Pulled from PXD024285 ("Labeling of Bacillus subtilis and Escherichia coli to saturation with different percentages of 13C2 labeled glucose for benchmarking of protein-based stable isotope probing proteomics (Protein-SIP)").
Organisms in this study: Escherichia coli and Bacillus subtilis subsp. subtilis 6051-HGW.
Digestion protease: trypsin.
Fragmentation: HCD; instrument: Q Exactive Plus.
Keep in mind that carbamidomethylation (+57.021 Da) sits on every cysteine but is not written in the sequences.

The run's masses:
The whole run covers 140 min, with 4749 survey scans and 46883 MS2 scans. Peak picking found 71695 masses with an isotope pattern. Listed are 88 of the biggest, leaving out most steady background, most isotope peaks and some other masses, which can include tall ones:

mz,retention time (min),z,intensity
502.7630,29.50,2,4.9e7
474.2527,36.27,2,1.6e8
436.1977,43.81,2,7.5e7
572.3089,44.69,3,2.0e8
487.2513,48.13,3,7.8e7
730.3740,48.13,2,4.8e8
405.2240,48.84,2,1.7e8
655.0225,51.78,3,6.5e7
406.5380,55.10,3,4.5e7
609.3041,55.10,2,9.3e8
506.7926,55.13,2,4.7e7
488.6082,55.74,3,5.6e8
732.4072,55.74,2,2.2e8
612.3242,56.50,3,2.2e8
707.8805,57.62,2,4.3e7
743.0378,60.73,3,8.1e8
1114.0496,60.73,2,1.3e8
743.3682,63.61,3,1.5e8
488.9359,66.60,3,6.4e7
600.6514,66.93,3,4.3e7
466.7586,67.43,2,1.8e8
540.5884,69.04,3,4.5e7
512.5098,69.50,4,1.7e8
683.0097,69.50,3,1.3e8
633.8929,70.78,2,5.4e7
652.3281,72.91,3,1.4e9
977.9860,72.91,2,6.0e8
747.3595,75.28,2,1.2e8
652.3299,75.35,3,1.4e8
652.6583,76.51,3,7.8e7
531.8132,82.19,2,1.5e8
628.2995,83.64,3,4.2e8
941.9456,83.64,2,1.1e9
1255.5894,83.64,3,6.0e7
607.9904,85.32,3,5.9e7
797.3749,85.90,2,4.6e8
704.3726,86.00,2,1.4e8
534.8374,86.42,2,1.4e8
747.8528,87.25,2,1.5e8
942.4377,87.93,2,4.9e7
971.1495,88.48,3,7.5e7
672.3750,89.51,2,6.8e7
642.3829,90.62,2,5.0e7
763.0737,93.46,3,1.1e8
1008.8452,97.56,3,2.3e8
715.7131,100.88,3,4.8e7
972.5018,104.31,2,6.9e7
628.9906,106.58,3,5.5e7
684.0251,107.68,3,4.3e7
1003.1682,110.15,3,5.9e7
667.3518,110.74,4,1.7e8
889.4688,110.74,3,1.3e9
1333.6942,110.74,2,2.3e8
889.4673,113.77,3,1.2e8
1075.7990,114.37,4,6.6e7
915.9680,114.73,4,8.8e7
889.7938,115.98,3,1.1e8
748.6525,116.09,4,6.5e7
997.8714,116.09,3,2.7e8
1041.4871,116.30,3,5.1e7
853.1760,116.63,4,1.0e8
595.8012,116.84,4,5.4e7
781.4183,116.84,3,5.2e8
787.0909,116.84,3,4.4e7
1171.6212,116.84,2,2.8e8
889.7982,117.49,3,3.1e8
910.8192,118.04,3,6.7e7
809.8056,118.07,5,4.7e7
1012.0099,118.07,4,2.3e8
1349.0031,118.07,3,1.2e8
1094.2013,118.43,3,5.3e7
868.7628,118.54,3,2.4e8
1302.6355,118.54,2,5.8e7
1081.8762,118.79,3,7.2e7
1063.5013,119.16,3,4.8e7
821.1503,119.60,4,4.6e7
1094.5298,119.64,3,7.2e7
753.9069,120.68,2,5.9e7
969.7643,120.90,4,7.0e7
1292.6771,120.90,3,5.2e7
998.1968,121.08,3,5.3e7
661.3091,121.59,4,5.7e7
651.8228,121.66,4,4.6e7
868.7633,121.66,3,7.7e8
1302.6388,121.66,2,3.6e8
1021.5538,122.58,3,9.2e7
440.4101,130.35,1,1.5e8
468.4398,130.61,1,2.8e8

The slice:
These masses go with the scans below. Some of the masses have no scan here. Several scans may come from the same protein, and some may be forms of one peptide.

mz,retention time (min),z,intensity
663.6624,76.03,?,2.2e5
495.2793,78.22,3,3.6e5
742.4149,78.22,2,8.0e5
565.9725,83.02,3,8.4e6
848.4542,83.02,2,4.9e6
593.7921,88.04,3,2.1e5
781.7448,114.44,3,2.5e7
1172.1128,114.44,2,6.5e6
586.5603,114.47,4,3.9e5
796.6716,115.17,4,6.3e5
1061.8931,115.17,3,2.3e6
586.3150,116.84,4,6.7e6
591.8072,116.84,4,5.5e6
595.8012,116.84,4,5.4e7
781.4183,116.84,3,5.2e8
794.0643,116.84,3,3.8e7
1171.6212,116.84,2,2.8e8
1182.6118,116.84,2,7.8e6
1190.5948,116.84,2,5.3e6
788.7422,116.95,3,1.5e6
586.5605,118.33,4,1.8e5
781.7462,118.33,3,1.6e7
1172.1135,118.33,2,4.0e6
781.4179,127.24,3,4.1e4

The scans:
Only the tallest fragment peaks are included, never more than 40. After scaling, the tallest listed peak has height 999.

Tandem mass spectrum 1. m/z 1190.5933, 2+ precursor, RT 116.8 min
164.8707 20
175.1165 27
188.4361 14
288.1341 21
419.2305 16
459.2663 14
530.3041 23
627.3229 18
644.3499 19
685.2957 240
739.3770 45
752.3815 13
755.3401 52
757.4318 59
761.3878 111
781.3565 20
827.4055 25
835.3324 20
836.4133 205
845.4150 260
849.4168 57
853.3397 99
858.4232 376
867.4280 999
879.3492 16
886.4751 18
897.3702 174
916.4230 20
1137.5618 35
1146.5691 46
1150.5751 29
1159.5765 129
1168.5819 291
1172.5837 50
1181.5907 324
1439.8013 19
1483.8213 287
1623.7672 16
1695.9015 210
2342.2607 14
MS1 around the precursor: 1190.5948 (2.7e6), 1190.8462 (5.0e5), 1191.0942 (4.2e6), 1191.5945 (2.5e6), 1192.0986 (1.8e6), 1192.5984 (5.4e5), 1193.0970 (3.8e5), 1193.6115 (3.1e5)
Peaks accounted for:
* 175.1165 = y1 +R
* 459.2663 = y5
* 530.3041 = y6 +A
* 644.3499 = y7 +N
* 757.4318 = y8 +I
* 886.4751 = y9 +E
* 1483.8213 = y15
* 1695.9015 = y17 +PD
* 419.2305 = b4
* 685.2957 = b6 +ID[Cation:Ca]
* 897.3702 = b8 +PD
* 1623.7672 = b15
* 627.3229 = y7-NH3
* 916.4230 = y18-NH3 2+
* 288.1341 = b3-H2O
* 879.3492 = b8-H2O
* 1181.5907 = precursor-H2O 2+
Best candidate: GTFIIDPDGVIQTVEINAGGIGR with a calcium ion in place of two protons (+37.947 Da) (unlocalised) (low)
From: Alkyl hydroperoxide reductase C (ahpC, P80239), if the peptide is right

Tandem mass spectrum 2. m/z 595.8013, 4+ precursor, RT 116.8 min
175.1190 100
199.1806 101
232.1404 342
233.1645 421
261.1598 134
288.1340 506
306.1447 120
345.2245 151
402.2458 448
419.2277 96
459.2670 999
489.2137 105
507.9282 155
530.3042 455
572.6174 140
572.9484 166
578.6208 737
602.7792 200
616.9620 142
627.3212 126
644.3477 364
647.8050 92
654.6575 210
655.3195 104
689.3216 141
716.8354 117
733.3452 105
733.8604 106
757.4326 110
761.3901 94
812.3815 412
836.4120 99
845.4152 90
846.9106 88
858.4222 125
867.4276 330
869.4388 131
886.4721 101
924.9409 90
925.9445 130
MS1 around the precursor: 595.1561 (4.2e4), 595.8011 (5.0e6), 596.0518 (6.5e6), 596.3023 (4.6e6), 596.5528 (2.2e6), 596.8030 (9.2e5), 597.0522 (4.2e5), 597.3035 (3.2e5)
Peaks accounted for:
* 175.1190 = y1 +R
* 232.1404 = y2 +G
* 345.2245 = y3 +I
* 402.2458 = y4 +G
* 459.2670 = y5 +G
* 530.3042 = y6 +A
* 644.3477 = y7 +N
* 757.4326 = y8 +I
* 886.4721 = y9 +E
* 867.4276 = y17 2+
* 924.9409 = y18 2+ +D
* 306.1447 = b3 +GTF
* 419.2277 = b4 +I
* 627.3212 = y7-NH3
* 869.4388 = y9-NH3
* 858.4222 = y17-H2O 2+
* 288.1340 = b3-H2O
* 233.1645 = internal FI-CO
* 261.1598 = internal FI
Best candidate: GTFIIDPDGVIQTVEINAGGIGR and a calcium ion in place of two protons (+37.947 Da), position not fixed by the fragments (fairly high)
From: Alkyl hydroperoxide reductase C (ahpC, P80239)

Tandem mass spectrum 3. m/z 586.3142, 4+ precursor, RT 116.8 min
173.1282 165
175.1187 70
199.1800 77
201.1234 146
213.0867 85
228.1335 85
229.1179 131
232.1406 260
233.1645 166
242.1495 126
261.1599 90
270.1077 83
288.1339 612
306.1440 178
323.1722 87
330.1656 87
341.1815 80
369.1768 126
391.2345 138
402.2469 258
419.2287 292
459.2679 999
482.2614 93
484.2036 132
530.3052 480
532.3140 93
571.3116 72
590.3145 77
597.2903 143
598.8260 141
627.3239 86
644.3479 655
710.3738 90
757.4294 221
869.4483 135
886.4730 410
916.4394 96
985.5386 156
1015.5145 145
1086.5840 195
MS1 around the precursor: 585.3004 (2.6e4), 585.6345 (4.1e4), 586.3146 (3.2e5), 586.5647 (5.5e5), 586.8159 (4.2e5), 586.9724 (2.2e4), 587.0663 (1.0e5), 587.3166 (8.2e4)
Against scan 2, this peptide measures about 37.95 Da lighter. The peaks in common include scan 2's y1, y2, y4, y5, y6, y7, y8 and y9.
Peaks accounted for:
* 175.1187 = y1 +R
* 232.1406 = y2 +G
* 402.2469 = y4 +GI
* 459.2679 = y5 +G
* 530.3052 = y6 +A
* 644.3479 = y7 +N
* 757.4294 = y8 +I
* 886.4730 = y9 +E
* 985.5386 = y10 +V
* 1086.5840 = y11 +T
* 306.1440 = b3 +GTF
* 419.2287 = b4 +I
* 532.3140 = b5 +I
* 916.4394 = b9
* 1015.5145 = b10 +V
* 627.3239 = y7-NH3
* 869.4483 = y9-NH3
* 598.8260 = y12-H2O 2+
* 288.1339 = b3-H2O
* 391.2345 = a4
* 173.1282 = internal TV-CO
* 201.1234 = internal TV
* 213.0867 = internal DP
* 228.1335 = internal IN
* 229.1179 = internal ID
* 233.1645 = internal FI-CO
* 242.1495 = internal IQ
* 261.1599 = internal FI
* 270.1077 = internal PDG
* 330.1656 = internal TVE
* 369.1768 = internal PDGV
* 482.2614 = internal PDGVI
Best candidate: GTFIIDPDGVIQTVEINAGGIGR (high)
From: Alkyl hydroperoxide reductase C (ahpC, P80239)

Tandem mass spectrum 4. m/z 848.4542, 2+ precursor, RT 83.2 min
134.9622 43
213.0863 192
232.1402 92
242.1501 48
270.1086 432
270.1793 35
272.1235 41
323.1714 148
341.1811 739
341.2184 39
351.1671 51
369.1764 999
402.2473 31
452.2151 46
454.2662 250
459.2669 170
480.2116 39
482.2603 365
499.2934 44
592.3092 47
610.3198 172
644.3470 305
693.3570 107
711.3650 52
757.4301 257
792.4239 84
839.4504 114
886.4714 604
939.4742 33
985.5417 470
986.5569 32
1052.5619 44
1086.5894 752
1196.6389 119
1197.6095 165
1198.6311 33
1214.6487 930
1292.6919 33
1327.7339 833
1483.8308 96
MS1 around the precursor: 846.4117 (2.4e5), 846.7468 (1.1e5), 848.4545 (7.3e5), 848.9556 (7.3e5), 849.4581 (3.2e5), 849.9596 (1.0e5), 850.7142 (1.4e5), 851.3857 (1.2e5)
Relative to scan 3, the neutral mass is about 646.33 Da lighter. Recurring here: that scan's y2, y4, y5, y7, y8, y9, y10 and y11. Shifted by that mass: that scan's b9 to 270.1086 (b3 here), b10 to 369.1764 (b4 here).
Peaks accounted for:
* 232.1402 = y2 +GR
* 402.2473 = y4 +GI
* 459.2669 = y5 +G
* 644.3470 = y7 +NA
* 757.4301 = y8 +I
* 886.4714 = y9 +E
* 985.5417 = y10 +V
* 1086.5894 = y11 +T
* 1214.6487 = y12 +Q
* 1327.7339 = y13 +I
* 1483.8308 = y15 +GV
* 213.0863 = b2 +PD
* 270.1086 = b3 +G
* 369.1764 = b4 +V
* 482.2603 = b5 +I
* 610.3198 = b6 +Q
* 711.3650 = b7 +T
* 939.4742 = b9 +VE
* 1052.5619 = b10 +I
* 1196.6389 = y12-H2O
* 351.1671 = b4-H2O
* 592.3092 = b6-H2O
* 693.3570 = b7-H2O
* 792.4239 = b8-H2O
* 341.1811 = a4
* 454.2662 = a5
* 839.4504 = precursor-H2O 2+
* 242.1501 = internal IQ
* 270.1793 = internal GVI
* 272.1235 = internal DGV
* 341.2184 = internal VIQ
Best candidate: PDGVIQTVEINAGGIGR (high)
From: Alkyl hydroperoxide reductase C (ahpC, P80239)

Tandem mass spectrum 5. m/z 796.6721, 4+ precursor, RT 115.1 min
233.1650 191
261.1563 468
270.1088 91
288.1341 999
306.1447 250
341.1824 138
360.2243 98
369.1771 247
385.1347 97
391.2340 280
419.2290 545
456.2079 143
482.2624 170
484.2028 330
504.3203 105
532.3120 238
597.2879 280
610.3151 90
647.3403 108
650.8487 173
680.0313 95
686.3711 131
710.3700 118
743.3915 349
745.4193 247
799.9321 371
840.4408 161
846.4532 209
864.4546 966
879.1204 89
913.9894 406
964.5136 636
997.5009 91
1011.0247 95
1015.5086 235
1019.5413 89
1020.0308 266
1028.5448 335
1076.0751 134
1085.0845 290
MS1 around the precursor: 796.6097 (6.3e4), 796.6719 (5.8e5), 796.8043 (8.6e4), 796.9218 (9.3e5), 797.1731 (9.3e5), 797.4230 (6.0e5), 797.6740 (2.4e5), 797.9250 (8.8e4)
Compared with scan 3, this peptide measures about 841.43 Da heavier. The peaks in common include that scan's b3, b4, b5 and b10.
Peaks accounted for:
* 261.1563 = y2 +NK
* 360.2243 = y3 +V
* 745.4193 = y7
* 650.8487 = y13 2+
* 686.3711 = y14 2+ +A
* 743.3915 = y15 2+ +N
* 799.9321 = y16 2+ +I
* 864.4546 = y17 2+ +E
* 913.9894 = y18 2+ +V
* 964.5136 = y19 2+ +T
* 1028.5448 = y20 2+ +Q
* 1085.0845 = y21 2+ +I
* 846.4532 = y25 3+
* 306.1447 = b3 +GTF
* 419.2290 = b4 +I
* 532.3120 = b5 +I
* 647.3403 = b6 +D
* 1015.5086 = b10
* 1019.5413 = y20-H2O 2+
* 1020.0308 = y20-NH3 2+
* 1076.0751 = y21-H2O 2+
* 288.1341 = b3-H2O
* 997.5009 = b10-H2O
* 391.2340 = a4
* 504.3203 = a5
* 270.1088 = internal PDG
* 369.1771 = internal PDGV
* 385.1347 = internal DPDG
* 482.2624 = internal PDGVI
* 610.3151 = internal PDGVIQ
Best candidate: GTFIIDPDGVIQTVEINAGGIGRDASNLVNK (high)
From: Alkyl hydroperoxide reductase C (ahpC, P80239)

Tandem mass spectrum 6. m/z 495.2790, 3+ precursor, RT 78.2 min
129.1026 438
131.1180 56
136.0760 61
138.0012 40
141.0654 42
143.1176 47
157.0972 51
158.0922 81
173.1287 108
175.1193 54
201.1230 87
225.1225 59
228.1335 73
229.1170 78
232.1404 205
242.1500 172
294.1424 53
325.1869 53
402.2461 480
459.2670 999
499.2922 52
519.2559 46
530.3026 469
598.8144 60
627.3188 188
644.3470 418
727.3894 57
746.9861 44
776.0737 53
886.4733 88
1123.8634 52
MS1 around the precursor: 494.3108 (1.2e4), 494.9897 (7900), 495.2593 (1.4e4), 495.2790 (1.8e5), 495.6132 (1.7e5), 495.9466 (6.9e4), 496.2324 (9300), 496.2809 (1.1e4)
Against scan 4, the neutral mass is about 212.08 Da lighter. The peaks in common include that scan's y2, y4, y5, y7 and y9. Shifted by that mass: scan 4's b4 to 157.0972 (b2 here), b7 to 499.2922 (b5 here).
Peaks accounted for:
* 175.1193 = y1 +R
* 232.1404 = y2 +G
* 402.2461 = y4 +GI
* 459.2670 = y5 +G
* 530.3026 = y6 +A
* 644.3470 = y7 +N
* 886.4733 = y9 +EI
* 157.0972 = b2 +GV
* 499.2922 = b5 +IQT
* 158.0922 = y1-NH3
* 627.3188 = y7-NH3
* 129.1026 = a2
* 173.1287 = internal TV-CO
* 201.1230 = internal TV
* 228.1335 = internal IN
* 229.1170 = internal VE
* 242.1500 = internal IQ
Best candidate: GVIQTVEINAGGIGR (high)
From: Alkyl hydroperoxide reductase C (ahpC, P80239)

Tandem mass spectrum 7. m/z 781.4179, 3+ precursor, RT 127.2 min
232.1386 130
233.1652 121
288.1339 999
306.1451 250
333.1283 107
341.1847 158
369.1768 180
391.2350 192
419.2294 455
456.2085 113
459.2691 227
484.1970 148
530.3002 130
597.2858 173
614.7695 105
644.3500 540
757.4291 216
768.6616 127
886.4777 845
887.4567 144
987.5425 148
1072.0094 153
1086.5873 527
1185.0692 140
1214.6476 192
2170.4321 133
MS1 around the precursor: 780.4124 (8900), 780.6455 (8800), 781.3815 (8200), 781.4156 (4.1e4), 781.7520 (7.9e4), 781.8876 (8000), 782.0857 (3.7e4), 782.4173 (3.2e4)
The same neutral mass as scan 3, at another charge, but 10 min later. Recurring here: that scan's b4, y2, y5, y6, y7, y8, y9 and y11.
Peaks accounted for:
* 232.1386 = y2 +GR
* 459.2691 = y5 +GGI
* 530.3002 = y6 +A
* 644.3500 = y7 +N
* 757.4291 = y8 +I
* 886.4777 = y9 +E
* 1086.5873 = y11 +TV
* 1214.6476 = y12 +Q
* 306.1451 = b3 +GTF
* 419.2294 = b4 +I
* 288.1339 = b3-H2O
* 391.2350 = a4
* 369.1768 = internal PDGV
Best candidate: GTFIIDPDGVIQTVEINAGGIGR (fairly high)
From: Alkyl hydroperoxide reductase C (ahpC, P80239)

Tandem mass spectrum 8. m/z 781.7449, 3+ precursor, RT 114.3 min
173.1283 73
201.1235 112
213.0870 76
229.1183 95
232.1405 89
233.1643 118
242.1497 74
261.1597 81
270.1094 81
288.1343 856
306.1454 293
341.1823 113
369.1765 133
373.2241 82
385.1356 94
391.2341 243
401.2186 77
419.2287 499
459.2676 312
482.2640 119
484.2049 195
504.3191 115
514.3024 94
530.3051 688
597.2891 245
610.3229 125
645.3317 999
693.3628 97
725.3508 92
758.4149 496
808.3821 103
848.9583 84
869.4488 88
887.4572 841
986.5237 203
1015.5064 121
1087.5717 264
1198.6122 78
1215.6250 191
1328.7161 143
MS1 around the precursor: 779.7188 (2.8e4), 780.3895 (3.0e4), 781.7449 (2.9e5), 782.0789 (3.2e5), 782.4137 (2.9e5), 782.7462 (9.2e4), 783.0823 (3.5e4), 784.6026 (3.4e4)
Relative to scan 7, the neutral mass is about 0.98 Da heavier. Recurring here: scan 7's b3, b4, y2, y5 and y6. Moved by the same mass: that scan's y7 to 645.3317, y8 to 758.4149, y9 to 887.4572, y11 to 1087.5717, y12 to 1215.6250.
Peaks accounted for:
* 232.1405 = y2 +GR
* 459.2676 = y5 +GGI
* 530.3051 = y6 +A
* 645.3317 = y7 +N[Deamidated]
* 758.4149 = y8 +I
* 887.4572 = y9 +E
* 986.5237 = y10 +V
* 1087.5717 = y11 +T
* 1215.6250 = y12 +Q
* 1328.7161 = y13 +I
* 306.1454 = b3 +GTF
* 419.2287 = b4 +I
* 1015.5064 = b10
* 869.4488 = y9-H2O
* 1198.6122 = y12-NH3
* 288.1343 = b3-H2O
* 401.2186 = b4-H2O
* 514.3024 = b5-H2O
* 391.2341 = a4
* 173.1283 = internal TV-CO
* 201.1235 = internal TV
* 213.0870 = internal DP
* 229.1183 = internal ID
* 233.1643 = internal FI-CO
* 242.1497 = internal IQ
* 261.1597 = internal FI
* 270.1094 = internal PDG
* 369.1765 = internal PDGV
* 385.1356 = internal DPDG
* 482.2640 = internal PDGVI
* 610.3229 = internal PDGVIQ
Best candidate: GTFIIDPDGVIQTVEIN[Deamidated]AGGIGR (high)
From: Alkyl hydroperoxide reductase C (ahpC, P80239)

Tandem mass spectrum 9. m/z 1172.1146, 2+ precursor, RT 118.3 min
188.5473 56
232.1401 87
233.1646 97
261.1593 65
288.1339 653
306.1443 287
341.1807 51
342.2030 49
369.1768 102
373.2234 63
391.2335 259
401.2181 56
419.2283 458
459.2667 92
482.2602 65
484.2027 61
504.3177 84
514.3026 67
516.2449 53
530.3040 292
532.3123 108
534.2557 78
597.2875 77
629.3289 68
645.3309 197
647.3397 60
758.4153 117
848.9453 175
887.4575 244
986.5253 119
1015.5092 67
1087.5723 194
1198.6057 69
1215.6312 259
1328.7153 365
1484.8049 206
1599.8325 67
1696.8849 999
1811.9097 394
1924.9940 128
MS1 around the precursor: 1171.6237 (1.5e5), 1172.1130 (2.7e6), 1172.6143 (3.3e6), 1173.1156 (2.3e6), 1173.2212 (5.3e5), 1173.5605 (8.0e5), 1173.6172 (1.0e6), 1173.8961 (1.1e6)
Same neutral mass as scan 8, in a different charge state, but 4 min later. Recurring here: that scan's y6, y7, y8, y9, y10, y11, y12 and y13.
Peaks accounted for:
* 232.1401 = y2 +GR
* 459.2667 = y5 +GGI
* 530.3040 = y6 +A
* 645.3309 = y7 +N[Deamidated]
* 758.4153 = y8 +I
* 887.4575 = y9 +E
* 986.5253 = y10 +V
* 1087.5723 = y11 +T
* 1215.6312 = y12 +Q
* 1328.7153 = y13 +I
* 1484.8049 = y15 +GV
* 1599.8325 = y16 +D
* 1696.8849 = y17 +P
* 848.9453 = y17 2+
* 1811.9097 = y18 +D
* 1924.9940 = y19 +I
* 306.1443 = b3 +GTF
* 419.2283 = b4 +I
* 532.3123 = b5 +I
* 647.3397 = b6 +D
* 1015.5092 = b10
* 1198.6057 = y12-NH3
* 288.1339 = b3-H2O
* 401.2181 = b4-H2O
* 514.3026 = b5-H2O
* 629.3289 = b6-H2O
* 391.2335 = a4
* 504.3177 = a5
* 233.1646 = internal FI-CO
* 261.1593 = internal FI
* 342.2030 = internal IID
* 369.1768 = internal PDGV
* 482.2602 = internal PDGVI
Best candidate: GTFIIDPDGVIQTVEIN[Deamidated]AGGIGR (high)
From: Alkyl hydroperoxide reductase C (ahpC, P80239)

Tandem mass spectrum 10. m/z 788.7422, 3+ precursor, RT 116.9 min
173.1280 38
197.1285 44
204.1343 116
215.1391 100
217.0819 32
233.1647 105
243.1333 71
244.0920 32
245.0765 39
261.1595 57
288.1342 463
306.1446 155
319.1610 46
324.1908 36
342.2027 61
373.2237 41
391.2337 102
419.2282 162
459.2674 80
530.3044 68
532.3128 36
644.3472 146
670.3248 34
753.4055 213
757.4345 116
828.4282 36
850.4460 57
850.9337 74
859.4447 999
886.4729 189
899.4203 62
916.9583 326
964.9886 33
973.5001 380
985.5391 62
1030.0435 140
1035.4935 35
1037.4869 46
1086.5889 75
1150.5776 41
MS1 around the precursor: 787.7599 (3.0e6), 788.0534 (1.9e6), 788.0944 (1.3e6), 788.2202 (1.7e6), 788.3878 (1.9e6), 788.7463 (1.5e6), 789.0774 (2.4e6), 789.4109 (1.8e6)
Compared with scan 7, the neutral mass is about 21.97 Da heavier. Shared peaks include that scan's b3, b4, y5, y6, y7, y8, y9 and y11.
Peaks accounted for:
* 459.2674 = y5
* 530.3044 = y6 +A
* 644.3472 = y7 +N
* 757.4345 = y8 +I
* 886.4729 = y9 +E
* 985.5391 = y10 +V
* 1086.5889 = y11 +T
* 859.4447 = y17 2+
* 916.9583 = y18 2+ +D
* 973.5001 = y19 2+ +I
* 1030.0435 = y20 2+ +I
* 306.1446 = b3 +GTF
* 419.2282 = b4 +I
* 532.3128 = b5 +I
* 1037.4869 = b10
* 1150.5776 = b11 +I
* 850.4460 = y17-H2O 2+
* 850.9337 = y17-NH3 2+
* 964.9886 = y19-NH3 2+
* 288.1342 = b3-H2O
* 391.2337 = a4
* 215.1391 = internal EI-CO
* 233.1647 = internal FI-CO
* 243.1333 = internal EI
* 261.1595 = internal FI
* 342.2027 = internal IID
Best candidate: GTFIIDPDGVIQTVEINAGGIGR with a sodium ion in place of a proton (+21.982 Da) (unlocalised) (fairly high)
From: Alkyl hydroperoxide reductase C (ahpC, P80239)

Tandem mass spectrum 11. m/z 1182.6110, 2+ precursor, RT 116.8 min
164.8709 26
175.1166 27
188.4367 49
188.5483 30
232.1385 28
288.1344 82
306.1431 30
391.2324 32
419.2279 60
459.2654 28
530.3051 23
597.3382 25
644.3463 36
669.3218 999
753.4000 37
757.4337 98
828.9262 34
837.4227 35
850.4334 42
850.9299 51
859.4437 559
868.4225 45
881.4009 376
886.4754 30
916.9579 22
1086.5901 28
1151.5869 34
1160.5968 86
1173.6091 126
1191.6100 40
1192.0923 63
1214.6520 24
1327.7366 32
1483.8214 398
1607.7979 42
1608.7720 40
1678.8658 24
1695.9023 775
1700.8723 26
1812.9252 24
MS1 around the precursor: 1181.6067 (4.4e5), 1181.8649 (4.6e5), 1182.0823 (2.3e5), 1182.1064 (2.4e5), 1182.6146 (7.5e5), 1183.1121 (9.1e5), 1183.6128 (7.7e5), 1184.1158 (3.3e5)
The same neutral mass as scan 10, in a different charge state and at about the same time. A modification may sit on another residue here, which would move the fragments between the two sites. The peaks in common include that scan's b4, y5, y6, y7, y8, y9, y11 and y18 2+.
Peaks accounted for:
* 175.1166 = y1 +R
* 232.1385 = y2 +G
* 459.2654 = y5 +GGI
* 530.3051 = y6 +A
* 644.3463 = y7 +N
* 757.4337 = y8 +I
* 886.4754 = y9 +E
* 1086.5901 = y11 +TV
* 1214.6520 = y12 +Q
* 1327.7366 = y13 +I
* 1483.8214 = y15 +GV
* 1695.9023 = y17 +PD
* 916.9579 = y18 2+ +D[Cation:Na]
* 306.1431 = b3 +GTF
* 419.2279 = b4 +I
* 669.3218 = b6 +ID[Cation:Na]
* 881.4009 = b8 +PD
* 1607.7979 = b15
* 1678.8658 = y17-NH3
* 288.1344 = b3-H2O
* 391.2324 = a4
* 1173.6091 = precursor-H2O 2+
Best candidate: GTFIIDPDGVIQTVEINAGGIGR with a sodium ion in place of a proton (+21.982 Da); the site is not settled (fairly high)
From: Alkyl hydroperoxide reductase C (ahpC, P80239)

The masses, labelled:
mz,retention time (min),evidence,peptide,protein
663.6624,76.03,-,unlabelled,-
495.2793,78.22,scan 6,GVIQTVEINAGGIGR,ahpC
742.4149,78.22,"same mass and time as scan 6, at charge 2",GVIQTVEINAGGIGR,ahpC
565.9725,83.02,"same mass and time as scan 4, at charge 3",PDGVIQTVEINAGGIGR,ahpC
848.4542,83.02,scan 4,PDGVIQTVEINAGGIGR,ahpC
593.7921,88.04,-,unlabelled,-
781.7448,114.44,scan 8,GTFIIDPDGVIQTVEIN[Deamidated]AGGIGR,ahpC
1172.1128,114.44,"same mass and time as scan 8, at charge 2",GTFIIDPDGVIQTVEIN[Deamidated]AGGIGR,ahpC
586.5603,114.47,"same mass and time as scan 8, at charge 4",GTFIIDPDGVIQTVEIN[Deamidated]AGGIGR,ahpC
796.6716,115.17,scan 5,GTFIIDPDGVIQTVEINAGGIGRDASNLVNK,ahpC
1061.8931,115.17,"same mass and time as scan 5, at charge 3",GTFIIDPDGVIQTVEINAGGIGRDASNLVNK,ahpC
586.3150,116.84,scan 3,GTFIIDPDGVIQTVEINAGGIGR,ahpC
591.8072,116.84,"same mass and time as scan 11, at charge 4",GTFIIDPDGVIQTVEINAGGIGR with a sodium ion in place of a proton (+21.982 Da) (unlocalised),ahpC
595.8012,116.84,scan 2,"GTFIIDPDGVIQTVEINAGGIGR, carrying a calcium ion in place of two protons (+37.947 Da) at an undetermined site",ahpC
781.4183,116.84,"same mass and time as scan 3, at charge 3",GTFIIDPDGVIQTVEINAGGIGR,ahpC
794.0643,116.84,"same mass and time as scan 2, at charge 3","GTFIIDPDGVIQTVEINAGGIGR and a calcium ion in place of two protons (+37.947 Da), position not fixed by the fragments",ahpC
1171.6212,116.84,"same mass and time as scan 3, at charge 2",GTFIIDPDGVIQTVEINAGGIGR,ahpC
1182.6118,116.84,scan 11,"GTFIIDPDGVIQTVEINAGGIGR and a sodium ion in place of a proton (+21.982 Da), position not fixed by the fragments",ahpC
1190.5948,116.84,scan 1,"GTFIIDPDGVIQTVEINAGGIGR plus a calcium ion in place of two protons (+37.947 Da), site not determined (only a guess)","ahpC, if the peptide is right"
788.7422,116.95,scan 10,GTFIIDPDGVIQTVEINAGGIGR + a sodium ion in place of a proton (+21.982 Da) (site open),ahpC
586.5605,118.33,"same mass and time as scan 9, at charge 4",GTFIIDPDGVIQTVEIN[Deamidated]AGGIGR,ahpC
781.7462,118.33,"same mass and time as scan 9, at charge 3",GTFIIDPDGVIQTVEIN[Deamidated]AGGIGR,ahpC
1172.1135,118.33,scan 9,GTFIIDPDGVIQTVEIN[Deamidated]AGGIGR,ahpC
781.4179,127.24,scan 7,GTFIIDPDGVIQTVEINAGGIGR,ahpC

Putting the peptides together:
- Scans 2, 3, 4, 5, 6, 7, 8, 9, 10 and 11: 4 peptides of Alkyl hydroperoxide reductase C (ahpC, P80239). These scans cover residues 121-151 of its 187 residues. Scan 1 may belong here too.